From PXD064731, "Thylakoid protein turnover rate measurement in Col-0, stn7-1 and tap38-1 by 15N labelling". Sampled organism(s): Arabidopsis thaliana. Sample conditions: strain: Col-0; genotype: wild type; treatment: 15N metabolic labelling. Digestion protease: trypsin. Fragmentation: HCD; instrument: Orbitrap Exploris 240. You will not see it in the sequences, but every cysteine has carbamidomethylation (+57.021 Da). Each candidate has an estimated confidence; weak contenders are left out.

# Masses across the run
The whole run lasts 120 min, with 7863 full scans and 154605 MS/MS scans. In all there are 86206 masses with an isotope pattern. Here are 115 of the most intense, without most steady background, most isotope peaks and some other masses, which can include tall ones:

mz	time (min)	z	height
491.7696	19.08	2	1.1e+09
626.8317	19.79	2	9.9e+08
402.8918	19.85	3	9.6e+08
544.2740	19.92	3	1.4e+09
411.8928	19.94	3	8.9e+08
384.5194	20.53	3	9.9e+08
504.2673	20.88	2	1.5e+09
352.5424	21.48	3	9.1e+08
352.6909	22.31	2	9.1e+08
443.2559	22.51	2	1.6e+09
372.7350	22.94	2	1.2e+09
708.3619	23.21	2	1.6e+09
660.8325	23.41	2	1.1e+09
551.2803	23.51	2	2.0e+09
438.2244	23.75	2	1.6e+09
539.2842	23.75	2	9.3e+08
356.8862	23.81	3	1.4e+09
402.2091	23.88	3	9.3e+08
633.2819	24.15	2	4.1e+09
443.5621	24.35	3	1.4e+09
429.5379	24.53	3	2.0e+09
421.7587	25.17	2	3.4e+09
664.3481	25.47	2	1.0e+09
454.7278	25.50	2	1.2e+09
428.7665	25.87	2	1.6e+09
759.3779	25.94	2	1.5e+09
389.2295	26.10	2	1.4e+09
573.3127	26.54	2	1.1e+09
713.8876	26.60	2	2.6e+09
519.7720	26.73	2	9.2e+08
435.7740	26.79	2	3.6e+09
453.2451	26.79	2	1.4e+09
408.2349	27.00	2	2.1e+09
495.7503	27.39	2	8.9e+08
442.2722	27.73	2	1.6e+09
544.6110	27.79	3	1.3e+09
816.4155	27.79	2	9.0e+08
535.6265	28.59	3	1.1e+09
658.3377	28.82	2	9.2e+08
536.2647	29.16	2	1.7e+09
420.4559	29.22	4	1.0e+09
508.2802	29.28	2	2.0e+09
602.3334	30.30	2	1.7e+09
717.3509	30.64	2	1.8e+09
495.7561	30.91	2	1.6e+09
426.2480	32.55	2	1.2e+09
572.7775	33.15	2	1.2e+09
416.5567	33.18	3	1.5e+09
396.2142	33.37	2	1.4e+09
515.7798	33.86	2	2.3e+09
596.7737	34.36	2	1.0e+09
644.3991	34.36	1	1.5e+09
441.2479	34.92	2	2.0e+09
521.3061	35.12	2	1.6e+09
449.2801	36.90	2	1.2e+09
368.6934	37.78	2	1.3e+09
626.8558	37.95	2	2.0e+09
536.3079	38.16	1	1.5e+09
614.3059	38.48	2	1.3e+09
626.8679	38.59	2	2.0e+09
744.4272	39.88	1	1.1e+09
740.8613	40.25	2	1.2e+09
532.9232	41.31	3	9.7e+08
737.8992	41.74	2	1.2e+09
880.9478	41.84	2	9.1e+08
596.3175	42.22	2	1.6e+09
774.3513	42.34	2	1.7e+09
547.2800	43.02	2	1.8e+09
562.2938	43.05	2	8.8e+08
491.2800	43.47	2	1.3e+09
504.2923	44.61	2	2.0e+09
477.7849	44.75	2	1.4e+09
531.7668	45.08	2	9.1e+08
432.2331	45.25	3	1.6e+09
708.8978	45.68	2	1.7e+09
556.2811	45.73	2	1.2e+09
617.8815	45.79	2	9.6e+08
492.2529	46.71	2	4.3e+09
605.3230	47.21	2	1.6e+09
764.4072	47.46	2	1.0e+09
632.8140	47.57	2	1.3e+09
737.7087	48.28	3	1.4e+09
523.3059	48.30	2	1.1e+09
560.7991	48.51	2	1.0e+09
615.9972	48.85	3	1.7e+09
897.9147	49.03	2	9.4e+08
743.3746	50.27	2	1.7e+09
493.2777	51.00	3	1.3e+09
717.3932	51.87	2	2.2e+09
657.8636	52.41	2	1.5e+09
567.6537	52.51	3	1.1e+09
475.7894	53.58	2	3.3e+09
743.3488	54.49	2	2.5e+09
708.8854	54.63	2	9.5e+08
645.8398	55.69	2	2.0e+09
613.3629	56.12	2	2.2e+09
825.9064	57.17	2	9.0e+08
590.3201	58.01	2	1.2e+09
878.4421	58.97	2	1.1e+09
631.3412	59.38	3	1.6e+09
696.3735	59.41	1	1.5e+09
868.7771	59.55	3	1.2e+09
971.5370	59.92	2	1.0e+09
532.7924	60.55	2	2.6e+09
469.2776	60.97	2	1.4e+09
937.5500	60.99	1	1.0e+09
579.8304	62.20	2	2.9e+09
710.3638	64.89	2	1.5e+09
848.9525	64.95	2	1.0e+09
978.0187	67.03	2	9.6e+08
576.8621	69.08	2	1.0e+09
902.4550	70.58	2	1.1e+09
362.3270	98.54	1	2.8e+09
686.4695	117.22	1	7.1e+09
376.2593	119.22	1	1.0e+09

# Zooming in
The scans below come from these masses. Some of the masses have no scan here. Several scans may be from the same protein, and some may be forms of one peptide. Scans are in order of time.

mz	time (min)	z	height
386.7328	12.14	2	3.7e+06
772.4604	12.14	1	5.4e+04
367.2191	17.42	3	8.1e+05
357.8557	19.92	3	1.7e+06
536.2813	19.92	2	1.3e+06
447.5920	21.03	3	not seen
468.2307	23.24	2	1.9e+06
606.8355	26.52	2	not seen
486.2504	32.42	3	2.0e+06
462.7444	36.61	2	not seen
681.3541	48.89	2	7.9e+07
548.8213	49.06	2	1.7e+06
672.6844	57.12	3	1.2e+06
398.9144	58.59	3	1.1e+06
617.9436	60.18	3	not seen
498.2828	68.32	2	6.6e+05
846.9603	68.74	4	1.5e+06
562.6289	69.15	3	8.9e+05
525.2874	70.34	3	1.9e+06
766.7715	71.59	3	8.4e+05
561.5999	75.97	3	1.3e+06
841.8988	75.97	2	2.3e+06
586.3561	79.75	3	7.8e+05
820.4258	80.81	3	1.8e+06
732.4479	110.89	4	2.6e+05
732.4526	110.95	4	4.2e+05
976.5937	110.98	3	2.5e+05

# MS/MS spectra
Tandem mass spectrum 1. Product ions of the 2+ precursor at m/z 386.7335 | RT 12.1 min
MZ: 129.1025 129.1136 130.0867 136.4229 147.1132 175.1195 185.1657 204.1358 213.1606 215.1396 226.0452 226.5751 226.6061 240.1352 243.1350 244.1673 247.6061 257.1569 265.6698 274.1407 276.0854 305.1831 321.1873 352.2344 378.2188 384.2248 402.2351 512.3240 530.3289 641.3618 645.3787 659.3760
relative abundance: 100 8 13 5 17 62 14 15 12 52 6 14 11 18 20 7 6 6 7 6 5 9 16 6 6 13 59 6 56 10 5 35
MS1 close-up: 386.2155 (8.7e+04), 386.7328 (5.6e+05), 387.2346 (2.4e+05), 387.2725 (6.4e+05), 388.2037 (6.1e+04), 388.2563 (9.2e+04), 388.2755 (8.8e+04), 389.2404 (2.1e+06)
Plausible peptides: {"LEKPTGK": 0.99}
Source protein: At3g63160 (OEP6, Q9M1X3)
Identified fragments: 129.1025 y1-H2O | 130.0867 y1-NH3 | 147.1132 y1 | 204.1358 y2 | 215.1396 a2 | 243.1350 b2 | 257.1569 y5-NH3(2+) | 265.6698 y5(2+) | 305.1831 y3 | 321.1873 y6-H2O(2+) | 378.2188 parent-NH3(2+) | 384.2248 y4-H2O | 402.2351 y4 | 512.3240 y5-H2O | 530.3289 y5 | 641.3618 y6-H2O | 659.3760 y6

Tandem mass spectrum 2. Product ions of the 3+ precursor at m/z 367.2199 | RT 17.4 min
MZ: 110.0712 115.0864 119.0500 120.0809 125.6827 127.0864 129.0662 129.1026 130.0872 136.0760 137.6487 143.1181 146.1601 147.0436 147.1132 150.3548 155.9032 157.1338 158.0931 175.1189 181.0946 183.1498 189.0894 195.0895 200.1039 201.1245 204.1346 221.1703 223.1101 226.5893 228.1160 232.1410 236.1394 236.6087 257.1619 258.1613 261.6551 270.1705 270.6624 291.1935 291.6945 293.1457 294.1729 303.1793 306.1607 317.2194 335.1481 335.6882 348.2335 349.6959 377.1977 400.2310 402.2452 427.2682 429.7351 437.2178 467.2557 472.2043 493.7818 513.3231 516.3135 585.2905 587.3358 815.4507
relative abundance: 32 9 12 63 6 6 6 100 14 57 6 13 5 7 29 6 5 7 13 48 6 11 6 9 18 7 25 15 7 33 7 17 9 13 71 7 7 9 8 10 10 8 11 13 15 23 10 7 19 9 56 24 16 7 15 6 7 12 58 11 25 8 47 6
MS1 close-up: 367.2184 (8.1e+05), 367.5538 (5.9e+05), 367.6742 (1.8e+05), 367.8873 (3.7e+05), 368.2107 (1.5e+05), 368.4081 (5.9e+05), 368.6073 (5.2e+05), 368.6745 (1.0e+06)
Plausible peptides: {"IKRDPLAMR": 0.99}
Source protein: Protein PLASTID TRANSCRIPTIONALLY ACTIVE 12, chloroplastic (PTAC12, F4IHY7)
Identified fragments: 158.0931 y1-NH3 | 175.1189 y1 | 257.1619 b4(2+) | 294.1729 y5(2+) | 306.1607 y2 | 377.1977 y3 | 400.2310 internal KRD | 429.7351 y7(2+) | 493.7818 y8(2+) | 513.3231 b4 | 587.3358 y5

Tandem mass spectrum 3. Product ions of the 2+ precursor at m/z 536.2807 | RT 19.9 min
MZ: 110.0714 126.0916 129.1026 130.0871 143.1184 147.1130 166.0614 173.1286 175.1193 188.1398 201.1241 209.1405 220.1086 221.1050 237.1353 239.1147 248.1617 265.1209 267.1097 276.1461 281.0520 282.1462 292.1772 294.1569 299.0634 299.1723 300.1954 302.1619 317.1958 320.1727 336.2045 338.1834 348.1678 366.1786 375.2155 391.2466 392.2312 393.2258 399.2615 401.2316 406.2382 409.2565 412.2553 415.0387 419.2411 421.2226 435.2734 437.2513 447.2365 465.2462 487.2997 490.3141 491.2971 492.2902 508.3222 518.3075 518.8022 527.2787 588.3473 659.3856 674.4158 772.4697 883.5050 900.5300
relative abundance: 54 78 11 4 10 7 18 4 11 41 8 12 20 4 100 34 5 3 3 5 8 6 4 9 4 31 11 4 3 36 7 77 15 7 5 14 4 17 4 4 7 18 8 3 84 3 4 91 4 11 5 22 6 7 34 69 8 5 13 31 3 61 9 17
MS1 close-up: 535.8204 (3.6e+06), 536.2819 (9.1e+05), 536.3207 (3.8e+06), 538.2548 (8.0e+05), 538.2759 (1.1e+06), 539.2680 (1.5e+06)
Plausible peptides: {"EMHEALLTK": 0.90}
Source protein: Protein PLASTID TRANSCRIPTIONALLY ACTIVE 12, chloroplastic (PTAC12, F4IHY7)
Identified fragments: 110.0714 immonium H | 129.1026 y1-H2O | 130.0871 y1-NH3 | 147.1130 y1 | 248.1617 y2 | 406.2382 y7(2+) | 527.2787 parent-H2O(2+) | 674.4158 y6

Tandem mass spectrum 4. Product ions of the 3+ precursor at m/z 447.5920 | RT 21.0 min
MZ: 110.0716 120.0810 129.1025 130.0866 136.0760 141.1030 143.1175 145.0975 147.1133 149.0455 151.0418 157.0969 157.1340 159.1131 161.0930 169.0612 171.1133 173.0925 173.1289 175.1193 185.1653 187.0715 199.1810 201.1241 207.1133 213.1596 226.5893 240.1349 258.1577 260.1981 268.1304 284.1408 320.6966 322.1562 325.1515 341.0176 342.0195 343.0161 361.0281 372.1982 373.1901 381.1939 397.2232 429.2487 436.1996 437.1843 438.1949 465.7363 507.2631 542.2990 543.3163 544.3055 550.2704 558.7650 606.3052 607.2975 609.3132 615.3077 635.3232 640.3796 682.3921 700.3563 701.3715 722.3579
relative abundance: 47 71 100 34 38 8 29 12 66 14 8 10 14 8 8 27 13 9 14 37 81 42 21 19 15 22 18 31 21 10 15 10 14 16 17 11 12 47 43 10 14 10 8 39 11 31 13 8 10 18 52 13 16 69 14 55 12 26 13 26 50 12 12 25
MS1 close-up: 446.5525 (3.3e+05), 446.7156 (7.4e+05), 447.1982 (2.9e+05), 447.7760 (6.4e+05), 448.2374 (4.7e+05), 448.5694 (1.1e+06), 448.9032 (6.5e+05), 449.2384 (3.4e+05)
Plausible peptides: {"KKVEESPPWLK": 0.90}
Source protein: Protein CHAPERONE-LIKE PROTEIN OF POR1, chloroplastic (CPP1, Q9FN50)
Identified fragments: 129.1025 b2(2+) | 130.0866 y1-NH3 | 147.1133 y1 | 260.1981 y2 | 320.6966 y5(2+) | 429.2487 y3-NH3 | 640.3796 y5 | 701.3715 b6

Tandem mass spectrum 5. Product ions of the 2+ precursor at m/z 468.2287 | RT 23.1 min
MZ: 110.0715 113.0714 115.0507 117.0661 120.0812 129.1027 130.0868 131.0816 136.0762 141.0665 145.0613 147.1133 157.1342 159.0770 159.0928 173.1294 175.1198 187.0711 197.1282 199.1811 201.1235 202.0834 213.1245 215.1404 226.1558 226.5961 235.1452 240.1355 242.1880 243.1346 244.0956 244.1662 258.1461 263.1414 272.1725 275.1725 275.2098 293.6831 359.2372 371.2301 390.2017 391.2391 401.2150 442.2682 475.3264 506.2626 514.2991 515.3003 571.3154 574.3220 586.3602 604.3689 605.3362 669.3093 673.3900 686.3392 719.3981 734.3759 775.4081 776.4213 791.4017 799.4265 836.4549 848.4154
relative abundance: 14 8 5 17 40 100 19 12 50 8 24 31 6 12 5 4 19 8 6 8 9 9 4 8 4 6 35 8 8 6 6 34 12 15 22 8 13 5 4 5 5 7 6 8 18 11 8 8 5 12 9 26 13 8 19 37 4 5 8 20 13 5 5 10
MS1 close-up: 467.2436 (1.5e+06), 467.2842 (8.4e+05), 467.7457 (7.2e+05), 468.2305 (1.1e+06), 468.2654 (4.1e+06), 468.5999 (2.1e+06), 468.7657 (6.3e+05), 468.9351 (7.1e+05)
Plausible peptides: {"SGGEVN[+0.9840]FPK": 0.99}
Source protein: At3g63160 (OEP6, Q9M1X3)
Identified fragments: 117.0661 a2 | 120.0812 immonium F | 129.1027 y1-H2O | 130.0868 y1-NH3 | 145.0613 b2 | 147.1133 y1 | 202.0834 b3 | 226.1558 y2-H2O | 244.0956 internal GGE | 244.1662 y2 | 391.2391 y3 | 506.2626 y4 | 605.3362 y5 | 734.3759 y6 | 791.4017 y7 | 848.4154 y8

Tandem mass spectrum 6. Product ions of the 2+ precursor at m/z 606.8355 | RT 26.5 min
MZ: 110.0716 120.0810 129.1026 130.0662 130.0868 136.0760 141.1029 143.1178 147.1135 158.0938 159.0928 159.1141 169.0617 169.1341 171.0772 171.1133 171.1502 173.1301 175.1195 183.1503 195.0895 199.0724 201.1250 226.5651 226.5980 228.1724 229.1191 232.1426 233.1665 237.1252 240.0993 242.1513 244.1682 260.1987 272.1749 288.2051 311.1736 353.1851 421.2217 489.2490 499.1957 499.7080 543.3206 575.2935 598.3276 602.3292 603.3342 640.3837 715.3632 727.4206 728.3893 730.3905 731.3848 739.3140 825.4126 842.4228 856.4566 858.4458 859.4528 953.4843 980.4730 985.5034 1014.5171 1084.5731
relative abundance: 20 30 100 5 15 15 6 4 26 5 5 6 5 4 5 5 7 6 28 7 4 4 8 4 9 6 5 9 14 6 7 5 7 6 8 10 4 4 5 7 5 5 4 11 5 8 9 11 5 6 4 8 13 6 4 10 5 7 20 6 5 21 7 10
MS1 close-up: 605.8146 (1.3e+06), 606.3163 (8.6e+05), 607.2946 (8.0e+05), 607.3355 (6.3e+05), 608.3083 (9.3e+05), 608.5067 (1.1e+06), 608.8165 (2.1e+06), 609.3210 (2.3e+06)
Against scan 4, this peptide measures about 128.10 Da lighter. Shared peaks include scan 4's y1, y2 and y5.
Plausible peptides: {"KVEESPPWLK": 0.99}
Source protein: Protein CHAPERONE-LIKE PROTEIN OF POR1, chloroplastic (CPP1, Q9FN50)
Identified fragments: 129.1026 y1-H2O | 130.0868 y1-NH3 | 147.1135 y1 | 159.0928 immonium W | 228.1724 b2 | 260.1987 y2 | 598.3276 parent-NH3(2+) | 640.3837 y5 | 727.4206 y6 | 856.4566 y7 | 953.4843 b8 | 985.5034 y8 | 1084.5731 y9

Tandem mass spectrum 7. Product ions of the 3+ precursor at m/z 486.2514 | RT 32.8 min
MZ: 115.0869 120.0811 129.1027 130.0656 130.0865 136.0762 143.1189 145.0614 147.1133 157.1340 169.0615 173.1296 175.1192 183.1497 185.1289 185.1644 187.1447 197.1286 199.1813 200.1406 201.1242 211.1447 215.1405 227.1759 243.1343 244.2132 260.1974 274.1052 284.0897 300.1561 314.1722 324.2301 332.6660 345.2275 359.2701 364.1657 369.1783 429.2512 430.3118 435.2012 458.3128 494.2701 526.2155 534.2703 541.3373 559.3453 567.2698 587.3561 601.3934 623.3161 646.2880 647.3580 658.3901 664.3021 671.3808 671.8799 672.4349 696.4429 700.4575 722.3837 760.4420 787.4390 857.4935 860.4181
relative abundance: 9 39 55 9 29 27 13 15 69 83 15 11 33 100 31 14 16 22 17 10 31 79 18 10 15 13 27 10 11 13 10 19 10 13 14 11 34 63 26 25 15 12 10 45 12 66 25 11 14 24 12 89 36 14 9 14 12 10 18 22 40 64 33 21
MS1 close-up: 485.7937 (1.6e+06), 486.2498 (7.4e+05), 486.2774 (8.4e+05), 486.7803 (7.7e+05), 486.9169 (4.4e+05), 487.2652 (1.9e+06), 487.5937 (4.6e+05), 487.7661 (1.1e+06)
Plausible peptides: {"ISTFSQEAVEAFK": 0.35, "something else": 0.65}
Source protein: F10A2.7 protein (F10A2.7, Q9XH25), if the peptide is right
Identified fragments: 120.0811 immonium F | 129.1027 y1-H2O | 130.0865 y1-NH3 | 147.1133 y1 | 173.1296 a2 | 201.1242 b2 | 494.2701 y4

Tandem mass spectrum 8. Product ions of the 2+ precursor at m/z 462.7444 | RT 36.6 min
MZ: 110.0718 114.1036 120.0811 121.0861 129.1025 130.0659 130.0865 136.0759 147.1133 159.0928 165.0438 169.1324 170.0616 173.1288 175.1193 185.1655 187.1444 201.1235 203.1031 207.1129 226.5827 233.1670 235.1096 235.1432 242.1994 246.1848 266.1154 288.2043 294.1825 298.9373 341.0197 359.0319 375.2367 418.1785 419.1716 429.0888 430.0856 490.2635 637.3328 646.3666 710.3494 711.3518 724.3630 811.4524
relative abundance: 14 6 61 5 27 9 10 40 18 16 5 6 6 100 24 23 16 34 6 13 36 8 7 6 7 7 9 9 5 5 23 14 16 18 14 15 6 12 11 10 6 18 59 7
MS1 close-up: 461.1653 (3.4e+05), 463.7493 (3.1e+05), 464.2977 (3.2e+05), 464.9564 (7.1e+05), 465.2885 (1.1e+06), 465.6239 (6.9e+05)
Plausible peptides: {"SLSFDSLR": 0.99}
Source protein: UPF0496 protein At2g18630 (At2g18630, Q56XQ0)
Identified fragments: 120.0811 immonium F | 121.0861 immonium F iso1 | 173.1288 a2 | 175.1193 y1 | 201.1235 b2 | 207.1129 internal SF-CO | 235.1096 internal SF | 288.2043 y2 | 375.2367 y3 | 490.2635 y4 | 637.3328 y5 | 724.3630 y6

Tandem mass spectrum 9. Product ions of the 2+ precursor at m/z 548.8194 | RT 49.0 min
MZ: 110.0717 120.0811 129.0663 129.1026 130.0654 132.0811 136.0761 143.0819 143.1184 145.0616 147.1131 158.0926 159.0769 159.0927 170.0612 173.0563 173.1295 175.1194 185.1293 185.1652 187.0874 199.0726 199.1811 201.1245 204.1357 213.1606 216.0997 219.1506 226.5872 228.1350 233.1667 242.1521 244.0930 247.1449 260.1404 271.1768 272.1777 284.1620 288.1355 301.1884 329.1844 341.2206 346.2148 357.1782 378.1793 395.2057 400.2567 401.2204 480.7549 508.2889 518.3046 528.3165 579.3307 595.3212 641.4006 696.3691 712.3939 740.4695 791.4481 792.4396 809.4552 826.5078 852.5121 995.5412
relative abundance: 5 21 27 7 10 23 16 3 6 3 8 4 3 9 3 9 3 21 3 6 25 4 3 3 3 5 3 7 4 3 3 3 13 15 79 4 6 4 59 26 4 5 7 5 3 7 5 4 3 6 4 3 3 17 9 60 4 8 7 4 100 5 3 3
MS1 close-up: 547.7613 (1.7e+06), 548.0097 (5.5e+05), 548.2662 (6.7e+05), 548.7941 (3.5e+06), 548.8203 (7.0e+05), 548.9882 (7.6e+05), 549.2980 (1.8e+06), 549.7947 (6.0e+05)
Plausible peptides: {"N[+0.9840]GALVLQVPGK": 0.90}
Source protein: Protease Do-like 8, chloroplastic (DEGP8, Q9LU10)
Identified fragments: 129.1026 y1-H2O | 145.0616 a2 | 147.1131 y1 | 173.0563 b2 | 204.1357 y2 | 216.0997 a3 | 244.0930 b3 | 284.1620 y3-NH3 | 301.1884 y3 | 329.1844 a4 | 357.1782 b4 | 400.2567 y4 | 528.3165 y5 | 641.4006 y6 | 740.4695 y7

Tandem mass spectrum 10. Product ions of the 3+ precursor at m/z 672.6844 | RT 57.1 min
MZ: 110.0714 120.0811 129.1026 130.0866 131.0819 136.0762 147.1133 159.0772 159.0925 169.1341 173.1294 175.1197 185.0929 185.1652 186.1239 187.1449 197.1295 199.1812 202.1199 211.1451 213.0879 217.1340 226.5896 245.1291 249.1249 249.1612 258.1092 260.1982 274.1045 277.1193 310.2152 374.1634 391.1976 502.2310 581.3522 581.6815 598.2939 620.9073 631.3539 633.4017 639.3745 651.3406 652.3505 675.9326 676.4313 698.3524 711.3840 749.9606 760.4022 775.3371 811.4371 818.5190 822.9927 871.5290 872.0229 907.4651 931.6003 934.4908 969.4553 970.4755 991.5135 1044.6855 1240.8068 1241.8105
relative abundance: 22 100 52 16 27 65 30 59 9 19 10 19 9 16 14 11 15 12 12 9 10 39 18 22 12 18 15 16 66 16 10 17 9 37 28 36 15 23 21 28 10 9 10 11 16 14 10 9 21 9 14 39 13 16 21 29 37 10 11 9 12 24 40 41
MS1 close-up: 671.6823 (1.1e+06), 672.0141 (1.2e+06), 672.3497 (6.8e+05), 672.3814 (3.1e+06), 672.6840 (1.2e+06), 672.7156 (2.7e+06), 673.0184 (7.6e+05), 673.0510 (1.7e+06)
Plausible peptides: {"KLDVFTETIEELGEHAGK": 0.85, "something else": 0.15}
Source protein: UPF0496 protein At2g18630 (At2g18630, Q56XQ0)
Identified fragments: 110.0714 immonium H | 120.0811 immonium F | 129.1026 y1-H2O | 130.0866 y1-NH3 | 147.1133 y1 | 186.1239 y2-H2O | 598.2939 y6 | 698.3524 y13-H2O(2+) | 711.3840 y7 | 934.4908 b8 | 969.4553 y9
Looks chimeric with: TGDPFEQPVIIGKPYILK (3+), giving 159.0772 b2 | 260.1982 y2 | 274.1045 b3 | 633.4017 y5 | 818.5190 y7 | 931.6003 y8 | 1044.6855 y9 | 1240.8068 y11

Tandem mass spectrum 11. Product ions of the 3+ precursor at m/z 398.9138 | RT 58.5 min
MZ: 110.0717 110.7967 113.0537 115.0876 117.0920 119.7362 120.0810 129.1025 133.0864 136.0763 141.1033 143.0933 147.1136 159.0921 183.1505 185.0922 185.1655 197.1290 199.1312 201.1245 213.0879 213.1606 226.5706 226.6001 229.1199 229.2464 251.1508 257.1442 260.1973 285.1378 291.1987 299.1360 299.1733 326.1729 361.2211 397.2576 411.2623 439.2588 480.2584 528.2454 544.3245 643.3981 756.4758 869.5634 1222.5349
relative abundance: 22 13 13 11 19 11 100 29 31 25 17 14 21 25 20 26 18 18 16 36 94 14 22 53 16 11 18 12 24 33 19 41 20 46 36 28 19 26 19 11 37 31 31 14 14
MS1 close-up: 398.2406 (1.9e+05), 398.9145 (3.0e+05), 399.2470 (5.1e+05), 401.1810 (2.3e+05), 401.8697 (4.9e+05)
Plausible peptides: {"LPDILVFHLK": 0.99}
Source protein: Ubiquitin carboxyl-terminal hydrolase 10 (UBP10, Q9ZSB5) (or a close relative)
Identified fragments: 110.0717 immonium H | 120.0810 immonium F | 129.1025 y1-H2O | 147.1136 y1 | 183.1505 a2 | 199.1312 y3(2+) | 260.1973 y2 | 326.1729 b3 | 361.2211 y9(3+) | 397.2576 y3 | 411.2623 a4 | 439.2588 b4 | 544.3245 y4 | 643.3981 y5 | 756.4758 y6 | 869.5634 y7

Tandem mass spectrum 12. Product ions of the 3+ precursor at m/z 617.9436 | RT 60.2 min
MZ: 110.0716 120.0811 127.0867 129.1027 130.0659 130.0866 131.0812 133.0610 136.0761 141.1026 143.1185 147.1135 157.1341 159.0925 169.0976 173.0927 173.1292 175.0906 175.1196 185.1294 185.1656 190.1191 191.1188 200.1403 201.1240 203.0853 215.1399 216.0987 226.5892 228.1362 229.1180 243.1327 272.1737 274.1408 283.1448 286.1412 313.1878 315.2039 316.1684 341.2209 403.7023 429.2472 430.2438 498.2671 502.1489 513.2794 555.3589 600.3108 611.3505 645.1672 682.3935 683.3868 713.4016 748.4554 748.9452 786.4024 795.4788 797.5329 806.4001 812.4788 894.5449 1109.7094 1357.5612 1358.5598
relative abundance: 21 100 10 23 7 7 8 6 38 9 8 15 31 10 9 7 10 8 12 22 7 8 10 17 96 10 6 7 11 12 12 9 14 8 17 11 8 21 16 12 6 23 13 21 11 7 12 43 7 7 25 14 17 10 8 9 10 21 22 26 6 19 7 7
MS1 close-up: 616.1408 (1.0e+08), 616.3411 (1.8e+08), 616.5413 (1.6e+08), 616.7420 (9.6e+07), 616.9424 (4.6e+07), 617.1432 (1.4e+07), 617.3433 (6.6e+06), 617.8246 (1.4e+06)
Plausible peptides: unknown

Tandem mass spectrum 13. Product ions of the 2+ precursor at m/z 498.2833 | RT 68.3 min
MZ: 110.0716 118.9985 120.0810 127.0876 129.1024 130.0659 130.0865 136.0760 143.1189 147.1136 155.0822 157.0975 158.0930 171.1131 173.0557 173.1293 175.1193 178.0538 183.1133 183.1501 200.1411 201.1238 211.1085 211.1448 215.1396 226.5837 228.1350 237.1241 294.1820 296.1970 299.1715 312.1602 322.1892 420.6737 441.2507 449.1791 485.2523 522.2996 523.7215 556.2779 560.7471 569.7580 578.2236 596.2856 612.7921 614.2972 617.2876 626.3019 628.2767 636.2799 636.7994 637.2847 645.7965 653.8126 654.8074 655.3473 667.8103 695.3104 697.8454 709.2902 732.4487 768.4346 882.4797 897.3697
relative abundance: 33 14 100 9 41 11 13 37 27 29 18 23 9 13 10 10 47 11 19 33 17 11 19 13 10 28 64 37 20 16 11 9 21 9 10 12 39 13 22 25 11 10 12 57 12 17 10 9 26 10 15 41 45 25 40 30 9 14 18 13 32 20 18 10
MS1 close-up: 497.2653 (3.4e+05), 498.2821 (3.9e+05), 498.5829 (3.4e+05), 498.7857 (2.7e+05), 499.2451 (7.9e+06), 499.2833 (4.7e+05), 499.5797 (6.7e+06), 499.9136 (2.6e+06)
Plausible peptides: {"LNIVDFFK": 0.99}
Source protein: Retinoblastoma-related protein 1 (RBR1, Q9LKZ3)
Identified fragments: 120.0810 immonium F | 129.1024 y1-H2O | 130.0865 y1-NH3 | 147.1136 y1 | 200.1411 a2 | 211.1085 b2-NH3 | 228.1350 b2 | 294.1820 y2 | 441.2507 y3 | 556.2779 y4 | 655.3473 y5 | 768.4346 y6 | 882.4797 y7

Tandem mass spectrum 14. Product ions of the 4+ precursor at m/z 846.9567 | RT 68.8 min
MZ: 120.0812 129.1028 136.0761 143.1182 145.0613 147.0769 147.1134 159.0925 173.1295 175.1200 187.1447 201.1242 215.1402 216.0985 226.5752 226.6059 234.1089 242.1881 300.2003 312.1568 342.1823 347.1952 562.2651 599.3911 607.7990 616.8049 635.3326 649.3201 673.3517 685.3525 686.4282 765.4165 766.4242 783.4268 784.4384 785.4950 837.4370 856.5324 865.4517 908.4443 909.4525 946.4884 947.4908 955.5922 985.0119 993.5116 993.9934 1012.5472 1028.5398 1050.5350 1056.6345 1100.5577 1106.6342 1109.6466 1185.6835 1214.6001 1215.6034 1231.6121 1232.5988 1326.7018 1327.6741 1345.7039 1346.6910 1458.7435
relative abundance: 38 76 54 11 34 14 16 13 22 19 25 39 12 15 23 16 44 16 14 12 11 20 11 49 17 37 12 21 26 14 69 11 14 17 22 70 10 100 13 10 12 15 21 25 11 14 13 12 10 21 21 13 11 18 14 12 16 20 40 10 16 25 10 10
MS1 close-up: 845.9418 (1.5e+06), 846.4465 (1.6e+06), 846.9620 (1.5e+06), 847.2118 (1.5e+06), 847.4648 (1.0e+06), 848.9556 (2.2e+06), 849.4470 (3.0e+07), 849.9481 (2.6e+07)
Plausible peptides: {"LKPPFPANAGLYGCPTTVTN[+0.9840]VETVAVSPTILR": 0.55, "LKPPFPANAGLYGCPTTVTNVETVAVSPTILR picked at isotope +1": 0.25, "something else": 0.20}
Source protein: NADH dehydrogenase [ubiquinone] flavoprotein 1, mitochondrial (At5g08530, Q9FNN5), if the peptide is right
Identified fragments, assuming the first: 120.0812 immonium F | 136.0761 immonium Y | 175.1200 y1 | 242.1881 b2 | 300.2003 y5(2+) | 342.1823 internal PPF | 599.3911 y5 | 686.4282 y6 | 785.4950 y7 | 856.5324 y8 | 955.5922 y9 | 985.0119 b19-NH3(2+) | 993.5116 b19(2+) | 1056.6345 y10 | 1100.5577 b21(2+) | 1106.6342 b11 | 1185.6835 y11 | 1215.6034 b23(2+) | 1326.7018 b13

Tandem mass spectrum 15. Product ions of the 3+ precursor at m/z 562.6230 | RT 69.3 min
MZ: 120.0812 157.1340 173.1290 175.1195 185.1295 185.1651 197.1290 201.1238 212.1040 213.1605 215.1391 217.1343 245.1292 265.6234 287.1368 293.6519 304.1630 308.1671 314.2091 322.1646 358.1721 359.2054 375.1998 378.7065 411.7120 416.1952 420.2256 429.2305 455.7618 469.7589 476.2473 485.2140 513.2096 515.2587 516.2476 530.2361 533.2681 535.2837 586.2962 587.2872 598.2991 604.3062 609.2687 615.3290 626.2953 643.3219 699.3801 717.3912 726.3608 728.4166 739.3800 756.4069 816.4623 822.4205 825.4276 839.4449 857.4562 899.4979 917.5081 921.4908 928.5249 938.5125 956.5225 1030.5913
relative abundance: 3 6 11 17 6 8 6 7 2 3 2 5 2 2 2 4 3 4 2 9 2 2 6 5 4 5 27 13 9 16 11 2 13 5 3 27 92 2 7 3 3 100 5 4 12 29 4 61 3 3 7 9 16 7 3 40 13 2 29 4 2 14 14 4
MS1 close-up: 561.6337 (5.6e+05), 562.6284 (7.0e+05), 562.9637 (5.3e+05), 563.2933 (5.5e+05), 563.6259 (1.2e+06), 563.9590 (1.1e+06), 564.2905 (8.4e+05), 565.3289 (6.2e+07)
Plausible peptides: no confident match

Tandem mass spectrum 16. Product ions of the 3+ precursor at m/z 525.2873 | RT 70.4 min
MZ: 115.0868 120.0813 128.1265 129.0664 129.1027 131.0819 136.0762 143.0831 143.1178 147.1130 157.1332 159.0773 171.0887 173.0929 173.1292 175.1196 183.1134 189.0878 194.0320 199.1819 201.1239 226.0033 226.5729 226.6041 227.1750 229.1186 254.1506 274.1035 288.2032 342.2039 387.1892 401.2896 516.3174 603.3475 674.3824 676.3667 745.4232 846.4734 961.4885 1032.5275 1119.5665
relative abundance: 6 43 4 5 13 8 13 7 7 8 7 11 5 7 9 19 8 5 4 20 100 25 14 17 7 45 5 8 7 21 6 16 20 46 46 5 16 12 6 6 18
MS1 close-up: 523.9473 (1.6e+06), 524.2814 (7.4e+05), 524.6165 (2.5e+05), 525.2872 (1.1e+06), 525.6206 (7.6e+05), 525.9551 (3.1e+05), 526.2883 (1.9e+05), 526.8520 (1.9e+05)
Plausible peptides: {"DLILSADTAASDLIR": 0.99}
Source protein: Dolichyl-diphosphooligosaccharide--protein glycosyltransferase 48 kDa subunit (OST48, Q944K2)
Identified fragments: 115.0868 internal AA-CO | 131.0819 internal SA-CO | 143.0831 internal AA | 159.0773 internal SA | 173.0929 internal TA | 175.1196 y1 | 199.1819 internal LI-CO | 201.1239 a2 | 227.1750 internal LI | 229.1186 b2 | 274.1035 internal SAD | 288.2032 y2 | 342.2039 b3 | 387.1892 internal LSAD | 401.2896 y3 | 516.3174 y4 | 603.3475 y5 | 674.3824 y6 | 745.4232 y7 | 846.4734 y8 | 961.4885 y9 | 1032.5275 y10 | 1119.5665 y11

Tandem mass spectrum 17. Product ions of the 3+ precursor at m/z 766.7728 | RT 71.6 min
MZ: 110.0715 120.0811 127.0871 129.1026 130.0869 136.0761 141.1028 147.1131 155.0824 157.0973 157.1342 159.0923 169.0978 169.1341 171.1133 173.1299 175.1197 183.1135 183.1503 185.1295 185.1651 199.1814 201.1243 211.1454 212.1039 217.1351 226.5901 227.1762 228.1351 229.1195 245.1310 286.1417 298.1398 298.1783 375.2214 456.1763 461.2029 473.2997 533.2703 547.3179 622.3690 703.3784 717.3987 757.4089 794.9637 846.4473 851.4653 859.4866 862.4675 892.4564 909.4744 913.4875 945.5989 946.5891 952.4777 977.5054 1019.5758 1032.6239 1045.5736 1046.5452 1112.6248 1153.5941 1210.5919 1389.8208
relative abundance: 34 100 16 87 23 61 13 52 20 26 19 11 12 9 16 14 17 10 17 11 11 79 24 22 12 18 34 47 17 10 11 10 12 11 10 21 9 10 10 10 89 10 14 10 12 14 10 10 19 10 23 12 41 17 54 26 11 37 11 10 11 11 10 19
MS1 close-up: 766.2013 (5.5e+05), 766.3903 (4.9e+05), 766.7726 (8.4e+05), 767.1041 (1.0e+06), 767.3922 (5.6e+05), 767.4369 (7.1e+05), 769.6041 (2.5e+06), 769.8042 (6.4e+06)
Plausible peptides: {"LIINPDNEPFISPLIPQIHK": 0.90}
Source protein: Armadillo repeat-containing protein LFR (LFR, Q9LS90)
Identified fragments: 110.0715 immonium H | 120.0811 immonium F | 129.1026 y1-H2O | 130.0869 y1-NH3 | 147.1131 y1 | 199.1814 a2 | 227.1762 b2 | 298.1783 internal ISP | 456.1763 internal PDNE | 473.2997 y8(2+) | 622.3690 y5 | 909.4744 b8 | 945.5989 y8 | 1032.6239 y9 | 1153.5941 b10 | 1389.8208 y12

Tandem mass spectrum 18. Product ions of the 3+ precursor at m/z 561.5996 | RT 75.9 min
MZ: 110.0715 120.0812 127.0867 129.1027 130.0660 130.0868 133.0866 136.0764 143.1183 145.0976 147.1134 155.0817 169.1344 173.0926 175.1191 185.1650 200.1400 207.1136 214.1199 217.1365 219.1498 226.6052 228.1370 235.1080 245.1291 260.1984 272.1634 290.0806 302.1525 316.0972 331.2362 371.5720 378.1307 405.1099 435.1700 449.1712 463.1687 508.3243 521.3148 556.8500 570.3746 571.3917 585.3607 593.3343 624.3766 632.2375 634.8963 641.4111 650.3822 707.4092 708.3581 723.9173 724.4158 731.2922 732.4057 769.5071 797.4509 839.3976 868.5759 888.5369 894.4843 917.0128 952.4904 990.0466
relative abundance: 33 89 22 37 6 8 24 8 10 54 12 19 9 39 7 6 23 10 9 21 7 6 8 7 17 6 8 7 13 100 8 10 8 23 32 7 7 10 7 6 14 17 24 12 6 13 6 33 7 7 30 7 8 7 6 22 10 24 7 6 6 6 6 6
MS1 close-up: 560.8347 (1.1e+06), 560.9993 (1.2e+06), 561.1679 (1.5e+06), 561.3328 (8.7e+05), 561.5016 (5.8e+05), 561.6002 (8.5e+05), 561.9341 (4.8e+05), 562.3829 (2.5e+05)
Plausible peptides: {"NICEDVLMDFDALK": 0.99}
Source protein: NADH dehydrogenase [ubiquinone] flavoprotein 1, mitochondrial (At5g08530, Q9FNN5)
Identified fragments: 120.0812 immonium F | 129.1027 y1-H2O | 130.0868 y1-NH3 | 147.1134 y1 | 200.1400 a2 | 228.1370 b2 | 260.1984 y2 | 331.2362 y3 | 378.1307 internal DFD | 405.1099 internal CED | 449.1712 internal DFDA | 593.3343 y5 | 632.2375 b5 | 708.3581 y6 | 839.3976 y7 | 952.4904 y8

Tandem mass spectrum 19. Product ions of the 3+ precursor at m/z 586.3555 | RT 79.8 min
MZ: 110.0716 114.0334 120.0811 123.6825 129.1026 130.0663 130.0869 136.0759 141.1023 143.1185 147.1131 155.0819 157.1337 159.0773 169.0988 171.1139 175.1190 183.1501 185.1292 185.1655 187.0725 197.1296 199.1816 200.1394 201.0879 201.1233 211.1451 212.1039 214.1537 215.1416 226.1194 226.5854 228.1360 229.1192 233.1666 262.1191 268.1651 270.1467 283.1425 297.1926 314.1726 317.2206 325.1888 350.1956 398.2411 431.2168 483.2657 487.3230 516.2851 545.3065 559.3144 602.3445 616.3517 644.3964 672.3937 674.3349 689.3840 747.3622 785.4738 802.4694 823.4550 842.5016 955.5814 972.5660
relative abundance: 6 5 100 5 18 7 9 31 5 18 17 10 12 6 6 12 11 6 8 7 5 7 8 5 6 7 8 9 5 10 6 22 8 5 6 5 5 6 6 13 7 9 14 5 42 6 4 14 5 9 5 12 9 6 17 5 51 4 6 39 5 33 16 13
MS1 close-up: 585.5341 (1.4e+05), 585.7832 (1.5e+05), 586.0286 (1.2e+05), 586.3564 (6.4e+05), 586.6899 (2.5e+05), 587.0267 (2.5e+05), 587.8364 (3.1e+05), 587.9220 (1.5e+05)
Plausible peptides: {"KLSETLLGILSDGLGLK": 0.99}
Source protein: Flavonol synthase/flavanone 3-hydroxylase (FLS1, Q96330)
Identified fragments: 129.1026 y1-H2O | 130.0869 y1-NH3 | 147.1131 y1 | 228.1360 internal GLG | 317.2206 y3 | 431.2168 internal LSET | 487.3230 y5 | 559.3144 b5 | 602.3445 y6 | 644.3964 a6 | 672.3937 b6 | 689.3840 y7 | 785.4738 b7 | 802.4694 y8 | 842.5016 b8 | 955.5814 b9 | 972.5660 y10

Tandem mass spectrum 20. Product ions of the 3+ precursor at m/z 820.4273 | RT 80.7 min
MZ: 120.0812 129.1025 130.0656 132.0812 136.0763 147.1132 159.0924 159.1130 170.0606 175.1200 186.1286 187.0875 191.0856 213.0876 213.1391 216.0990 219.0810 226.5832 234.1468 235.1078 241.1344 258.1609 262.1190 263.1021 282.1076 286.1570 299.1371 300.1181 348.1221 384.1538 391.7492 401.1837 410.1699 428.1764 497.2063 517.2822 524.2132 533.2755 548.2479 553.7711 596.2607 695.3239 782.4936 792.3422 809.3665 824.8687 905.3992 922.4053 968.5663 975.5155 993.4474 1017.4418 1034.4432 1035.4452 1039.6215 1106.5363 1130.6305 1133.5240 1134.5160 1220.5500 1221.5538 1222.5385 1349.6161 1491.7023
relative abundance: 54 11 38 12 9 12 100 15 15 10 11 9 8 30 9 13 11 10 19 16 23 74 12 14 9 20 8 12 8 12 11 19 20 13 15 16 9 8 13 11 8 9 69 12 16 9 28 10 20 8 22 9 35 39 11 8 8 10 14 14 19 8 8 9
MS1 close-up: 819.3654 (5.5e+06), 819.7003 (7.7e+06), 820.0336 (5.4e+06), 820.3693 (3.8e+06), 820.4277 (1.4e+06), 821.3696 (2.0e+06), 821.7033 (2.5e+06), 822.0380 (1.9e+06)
Plausible peptides: {"[-17.0265]-QIEGHTICALGDAAAWPVQGLIR": 0.90}
Source protein: NADH dehydrogenase [ubiquinone] flavoprotein 1, mitochondrial (At5g08530, Q9FNN5)
Identified fragments: 159.0924 immonium W | 175.1200 y1 | 391.7492 y7(2+) | 548.2479 b5 | 553.7711 b10(2+) | 782.4936 y7 | 905.3992 b8-NH3 | 922.4053 b8 | 968.5663 y8 | 993.4474 b9 | 1039.6215 y9 | 1106.5363 b10 | 1349.6161 b13 | 1491.7023 b15

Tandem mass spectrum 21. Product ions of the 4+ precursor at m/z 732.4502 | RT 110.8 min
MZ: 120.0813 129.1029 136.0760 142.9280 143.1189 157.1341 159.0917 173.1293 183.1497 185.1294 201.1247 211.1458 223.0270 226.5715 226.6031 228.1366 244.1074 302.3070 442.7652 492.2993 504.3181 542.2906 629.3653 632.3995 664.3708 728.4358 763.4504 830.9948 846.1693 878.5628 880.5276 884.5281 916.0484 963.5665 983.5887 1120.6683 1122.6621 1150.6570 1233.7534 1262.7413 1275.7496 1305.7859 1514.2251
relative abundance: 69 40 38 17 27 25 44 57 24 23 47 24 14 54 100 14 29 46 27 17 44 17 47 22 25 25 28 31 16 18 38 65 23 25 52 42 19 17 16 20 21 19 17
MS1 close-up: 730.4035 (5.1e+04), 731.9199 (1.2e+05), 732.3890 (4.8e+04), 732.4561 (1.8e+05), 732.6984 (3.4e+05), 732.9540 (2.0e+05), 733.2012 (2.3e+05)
Plausible peptides: {"KQTATVVVGVLAVGWLAIELVFKPLFK": 0.90}
Source protein: At3g63160 (OEP6, Q9M1X3)
Identified fragments: 120.0813 immonium F | 129.1029 y1-H2O | 157.1341 internal LA-CO | 159.0917 immonium W | 173.1293 internal TV-CO | 183.1497 internal PL-CO | 185.1294 internal LA | 201.1247 internal TV | 211.1458 internal PL | 228.1366 internal AVG | 244.1074 internal GW | 442.7652 b9(2+) | 492.2993 b10(2+) | 504.3181 y4 | 629.3653 b6 | 728.4358 b7 | 830.9948 y14(2+) | 878.5628 y7 | 880.5276 y15(2+) | 884.5281 b9 | 916.0484 y16(2+) | 983.5887 b10 | 1120.6683 y9 | 1233.7534 y10 | 1305.7859 b14-H2O

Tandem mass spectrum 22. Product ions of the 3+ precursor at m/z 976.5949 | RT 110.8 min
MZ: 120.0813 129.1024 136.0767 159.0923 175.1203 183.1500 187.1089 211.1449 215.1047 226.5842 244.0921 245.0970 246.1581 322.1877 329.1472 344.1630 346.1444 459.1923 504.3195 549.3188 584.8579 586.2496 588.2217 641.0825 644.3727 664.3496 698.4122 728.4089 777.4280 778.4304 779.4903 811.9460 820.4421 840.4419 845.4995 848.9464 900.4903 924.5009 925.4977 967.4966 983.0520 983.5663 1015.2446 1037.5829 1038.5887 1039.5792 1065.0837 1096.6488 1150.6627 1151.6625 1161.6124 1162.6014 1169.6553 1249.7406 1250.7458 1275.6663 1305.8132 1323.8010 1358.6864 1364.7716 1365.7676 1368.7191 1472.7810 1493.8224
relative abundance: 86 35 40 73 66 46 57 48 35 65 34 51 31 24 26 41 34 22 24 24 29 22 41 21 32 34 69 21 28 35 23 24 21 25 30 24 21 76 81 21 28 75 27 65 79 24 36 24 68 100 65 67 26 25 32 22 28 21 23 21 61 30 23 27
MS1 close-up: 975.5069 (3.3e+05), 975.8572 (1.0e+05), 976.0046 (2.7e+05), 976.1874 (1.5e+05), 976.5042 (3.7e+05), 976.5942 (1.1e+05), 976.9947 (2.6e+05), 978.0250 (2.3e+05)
Plausible peptides: {"KQTATVVVGVLAVGWLAIELVFKPLFK picked at isotope +1": 0.45, "something else": 0.55}
Source protein: At3g63160 (OEP6, Q9M1X3), if the peptide is right
Identified fragments: 120.0813 immonium F | 129.1024 y1-H2O | 159.0923 immonium W | 504.3195 y4 | 779.4903 y6 | 1150.6627 b12-NH3 | 1151.6625 b12-NH3 iso1 | 1249.7406 y23(2+) | 1305.8132 b14-H2O | 1323.8010 b14

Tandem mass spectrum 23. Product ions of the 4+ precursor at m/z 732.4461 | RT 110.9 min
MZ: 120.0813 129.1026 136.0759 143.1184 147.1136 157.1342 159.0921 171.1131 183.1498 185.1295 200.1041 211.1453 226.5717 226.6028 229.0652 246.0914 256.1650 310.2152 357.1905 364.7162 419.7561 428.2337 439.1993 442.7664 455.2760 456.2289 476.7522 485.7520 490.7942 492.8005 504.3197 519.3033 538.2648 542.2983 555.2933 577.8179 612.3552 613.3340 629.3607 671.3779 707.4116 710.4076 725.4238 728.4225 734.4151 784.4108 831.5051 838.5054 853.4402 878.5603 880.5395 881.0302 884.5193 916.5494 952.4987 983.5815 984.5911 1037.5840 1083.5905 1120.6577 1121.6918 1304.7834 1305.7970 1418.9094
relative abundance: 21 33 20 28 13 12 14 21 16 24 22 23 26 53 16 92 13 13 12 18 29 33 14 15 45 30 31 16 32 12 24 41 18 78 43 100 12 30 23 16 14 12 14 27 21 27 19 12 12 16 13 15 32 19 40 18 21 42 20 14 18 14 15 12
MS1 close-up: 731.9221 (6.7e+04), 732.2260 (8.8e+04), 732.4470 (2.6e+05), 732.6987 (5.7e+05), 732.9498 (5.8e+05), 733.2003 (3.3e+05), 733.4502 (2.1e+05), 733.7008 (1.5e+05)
Same precursor as scan 21 and at about the same time. Shared peaks include scan 21's b7, b9, b9(2+), b10, y4, y7, y9 and y15(2+).
Plausible peptides: {"KQTATVVVGVLAVGWLAIELVFKPLFK": 0.90}
Source protein: At3g63160 (OEP6, Q9M1X3)
Identified fragments: 120.0813 immonium F | 129.1026 y1-H2O | 147.1136 y1 | 159.0921 immonium W | 364.7162 b7(2+) | 442.7664 b9(2+) | 504.3197 y4 | 629.3607 b6 | 710.4076 b7-H2O | 728.4225 b7 | 838.5054 b17-H2O(2+) | 878.5603 y7 | 880.5395 y15(2+) | 884.5193 b9 | 983.5815 b10 | 984.5911 b10 iso1 | 1120.6577 y9 | 1304.7834 y11 | 1305.7970 b14-H2O

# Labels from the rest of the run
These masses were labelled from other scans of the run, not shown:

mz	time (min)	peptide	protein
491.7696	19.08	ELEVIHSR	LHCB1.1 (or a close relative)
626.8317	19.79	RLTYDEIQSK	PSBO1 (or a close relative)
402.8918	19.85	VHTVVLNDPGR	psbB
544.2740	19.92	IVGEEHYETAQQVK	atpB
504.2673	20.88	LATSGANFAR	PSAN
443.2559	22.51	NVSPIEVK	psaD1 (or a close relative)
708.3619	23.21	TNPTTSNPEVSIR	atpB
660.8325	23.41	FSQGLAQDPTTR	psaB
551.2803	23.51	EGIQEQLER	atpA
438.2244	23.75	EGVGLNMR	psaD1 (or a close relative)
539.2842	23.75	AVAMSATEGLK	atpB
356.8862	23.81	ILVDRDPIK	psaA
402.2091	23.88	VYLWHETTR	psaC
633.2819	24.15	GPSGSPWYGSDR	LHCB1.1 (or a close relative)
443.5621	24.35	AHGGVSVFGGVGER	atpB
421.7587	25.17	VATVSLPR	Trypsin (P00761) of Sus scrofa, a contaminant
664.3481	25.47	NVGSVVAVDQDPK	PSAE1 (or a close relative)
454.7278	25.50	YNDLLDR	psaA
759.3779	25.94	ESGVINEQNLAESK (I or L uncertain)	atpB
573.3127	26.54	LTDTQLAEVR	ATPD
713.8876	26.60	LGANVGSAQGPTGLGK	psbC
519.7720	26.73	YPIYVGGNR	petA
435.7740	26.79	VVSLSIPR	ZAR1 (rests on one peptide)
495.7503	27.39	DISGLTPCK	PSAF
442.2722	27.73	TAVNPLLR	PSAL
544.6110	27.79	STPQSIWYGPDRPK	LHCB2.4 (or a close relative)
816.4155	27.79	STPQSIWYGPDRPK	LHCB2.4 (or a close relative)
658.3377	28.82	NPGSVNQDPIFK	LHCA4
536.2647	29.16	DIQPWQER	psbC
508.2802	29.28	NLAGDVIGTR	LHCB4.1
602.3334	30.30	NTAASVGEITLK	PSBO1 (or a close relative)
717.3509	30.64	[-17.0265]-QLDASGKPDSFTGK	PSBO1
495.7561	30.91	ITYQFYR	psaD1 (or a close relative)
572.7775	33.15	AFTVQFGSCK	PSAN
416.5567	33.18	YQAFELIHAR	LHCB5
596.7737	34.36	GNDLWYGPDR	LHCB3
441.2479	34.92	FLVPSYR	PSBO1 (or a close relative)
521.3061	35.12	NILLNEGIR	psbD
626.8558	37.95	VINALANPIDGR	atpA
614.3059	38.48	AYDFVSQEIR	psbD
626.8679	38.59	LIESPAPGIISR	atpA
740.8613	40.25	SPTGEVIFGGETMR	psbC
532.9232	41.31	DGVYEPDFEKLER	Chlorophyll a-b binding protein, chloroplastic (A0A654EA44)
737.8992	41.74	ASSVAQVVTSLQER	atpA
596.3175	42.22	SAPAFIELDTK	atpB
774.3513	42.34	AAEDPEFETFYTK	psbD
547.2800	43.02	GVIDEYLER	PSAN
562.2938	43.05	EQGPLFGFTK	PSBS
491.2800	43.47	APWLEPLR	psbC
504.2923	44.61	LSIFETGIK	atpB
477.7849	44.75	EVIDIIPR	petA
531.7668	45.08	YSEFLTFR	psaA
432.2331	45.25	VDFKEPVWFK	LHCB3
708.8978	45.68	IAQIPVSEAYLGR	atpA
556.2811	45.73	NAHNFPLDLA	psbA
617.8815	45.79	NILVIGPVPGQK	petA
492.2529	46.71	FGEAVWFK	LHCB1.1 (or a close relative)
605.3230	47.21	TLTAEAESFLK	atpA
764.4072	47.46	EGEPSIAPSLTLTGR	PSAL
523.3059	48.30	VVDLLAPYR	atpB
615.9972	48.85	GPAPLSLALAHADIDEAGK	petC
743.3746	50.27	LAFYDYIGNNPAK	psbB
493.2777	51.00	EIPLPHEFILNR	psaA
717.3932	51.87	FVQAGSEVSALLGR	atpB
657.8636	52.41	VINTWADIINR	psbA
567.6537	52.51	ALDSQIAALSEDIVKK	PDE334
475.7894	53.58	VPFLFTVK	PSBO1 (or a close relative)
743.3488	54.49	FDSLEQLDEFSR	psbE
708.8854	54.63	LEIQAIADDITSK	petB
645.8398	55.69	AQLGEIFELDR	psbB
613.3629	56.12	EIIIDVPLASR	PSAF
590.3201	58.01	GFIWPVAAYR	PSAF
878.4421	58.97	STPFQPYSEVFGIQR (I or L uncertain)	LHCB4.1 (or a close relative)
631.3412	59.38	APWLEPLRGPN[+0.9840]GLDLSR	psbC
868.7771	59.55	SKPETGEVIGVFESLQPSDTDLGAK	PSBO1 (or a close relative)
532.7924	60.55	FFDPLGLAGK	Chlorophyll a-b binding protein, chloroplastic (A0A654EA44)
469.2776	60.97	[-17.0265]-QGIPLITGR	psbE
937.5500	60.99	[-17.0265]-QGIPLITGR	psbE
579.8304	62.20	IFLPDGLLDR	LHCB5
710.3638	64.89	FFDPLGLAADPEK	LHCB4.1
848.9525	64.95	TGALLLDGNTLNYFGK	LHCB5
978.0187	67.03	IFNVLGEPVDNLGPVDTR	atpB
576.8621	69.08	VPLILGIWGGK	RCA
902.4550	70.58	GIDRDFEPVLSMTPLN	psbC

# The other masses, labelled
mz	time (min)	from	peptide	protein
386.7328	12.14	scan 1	LEKPTGK	OEP6
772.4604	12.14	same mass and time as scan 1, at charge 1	LEKPTGK	OEP6
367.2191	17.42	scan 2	IKRDPLAMR	PTAC12
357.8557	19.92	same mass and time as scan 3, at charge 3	EMHEALLTK	PTAC12
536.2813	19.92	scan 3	EMHEALLTK	PTAC12
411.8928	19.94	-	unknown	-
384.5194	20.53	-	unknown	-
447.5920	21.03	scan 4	KKVEESPPWLK	CPP1
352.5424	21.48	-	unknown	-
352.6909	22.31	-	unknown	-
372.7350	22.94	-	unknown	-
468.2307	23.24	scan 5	SGGEVN[+0.9840]FPK	OEP6
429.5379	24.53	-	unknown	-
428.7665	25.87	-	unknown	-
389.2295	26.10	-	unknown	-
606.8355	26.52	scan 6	KVEESPPWLK	CPP1
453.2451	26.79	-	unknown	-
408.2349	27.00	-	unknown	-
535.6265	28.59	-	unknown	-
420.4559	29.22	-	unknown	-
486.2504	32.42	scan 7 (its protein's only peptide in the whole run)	ISTFSQEAVEAFK (only a guess)	F10A2.7, if the peptide is right (rests on one peptide)
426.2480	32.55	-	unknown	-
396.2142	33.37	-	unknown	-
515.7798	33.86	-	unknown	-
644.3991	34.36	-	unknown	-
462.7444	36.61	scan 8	SLSFDSLR	At2g18630
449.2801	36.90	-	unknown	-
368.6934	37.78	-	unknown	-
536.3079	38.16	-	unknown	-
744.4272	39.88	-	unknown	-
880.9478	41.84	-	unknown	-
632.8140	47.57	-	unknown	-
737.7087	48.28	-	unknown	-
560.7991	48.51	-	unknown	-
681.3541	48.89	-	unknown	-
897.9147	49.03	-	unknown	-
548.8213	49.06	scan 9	N[+0.9840]GALVLQVPGK	DEGP8
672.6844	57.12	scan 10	KLDVFTETIEELGEHAGK	At2g18630
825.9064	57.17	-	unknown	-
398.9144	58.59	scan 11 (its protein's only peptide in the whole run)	LPDILVFHLK	UBP10 (or a close relative) (rests on one peptide)
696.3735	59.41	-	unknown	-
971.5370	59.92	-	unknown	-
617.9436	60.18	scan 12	unknown	-
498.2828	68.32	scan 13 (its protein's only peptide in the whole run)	LNIVDFFK	RBR1 (rests on one peptide)
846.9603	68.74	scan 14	LKPPFPANAGLYGCPTTVTN[+0.9840]VETVAVSPTILR (uncertain)	At5g08530, if the peptide is right
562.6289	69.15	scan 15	unknown	-
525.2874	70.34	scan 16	DLILSADTAASDLIR	OST48
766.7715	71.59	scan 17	LIINPDNEPFISPLIPQIHK	LFR
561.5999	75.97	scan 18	NICEDVLMDFDALK	At5g08530
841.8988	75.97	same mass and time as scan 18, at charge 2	NICEDVLMDFDALK	At5g08530
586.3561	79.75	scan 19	KLSETLLGILSDGLGLK	FLS1
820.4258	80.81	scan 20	[-17.0265]-QIEGHTICALGDAAAWPVQGLIR	At5g08530
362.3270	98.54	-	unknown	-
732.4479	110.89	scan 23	KQTATVVVGVLAVGWLAIELVFKPLFK	OEP6
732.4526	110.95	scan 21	KQTATVVVGVLAVGWLAIELVFKPLFK	OEP6
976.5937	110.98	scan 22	KQTATVVVGVLAVGWLAIELVFKPLFK picked at isotope +1 (only a guess)	OEP6, if the peptide is right
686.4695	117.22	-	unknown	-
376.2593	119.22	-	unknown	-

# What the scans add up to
- Scans 1, 5, 21 and 23: 3 peptides of At3g63160 (OEP6, Q9M1X3). These scans cover residues 5-47 of its 69 residues. Scan 22 may belong here too.
- Scans 2 and 3: 2 peptides of Protein PLASTID TRANSCRIPTIONALLY ACTIVE 12, chloroplastic (PTAC12, F4IHY7). These scans cover residues 363-371 and 428-436 of its 527 residues.
- Scans 4 and 6: 2 peptides of Protein CHAPERONE-LIKE PROTEIN OF POR1, chloroplastic (CPP1, Q9FN50). These scans cover residues 133-143 of its 258 residues.
- Scans 8 and 10: 2 peptides of UPF0496 protein At2g18630 (At2g18630, Q56XQ0). These scans cover residues 73-80 and 342-359 of its 393 residues.
- Scans 18 and 20: 2 peptides of NADH dehydrogenase [ubiquinone] flavoprotein 1, mitochondrial (At5g08530, Q9FNN5). These scans cover residues 353-366 and 441-463 of its 486 residues. Scan 14 may belong here too.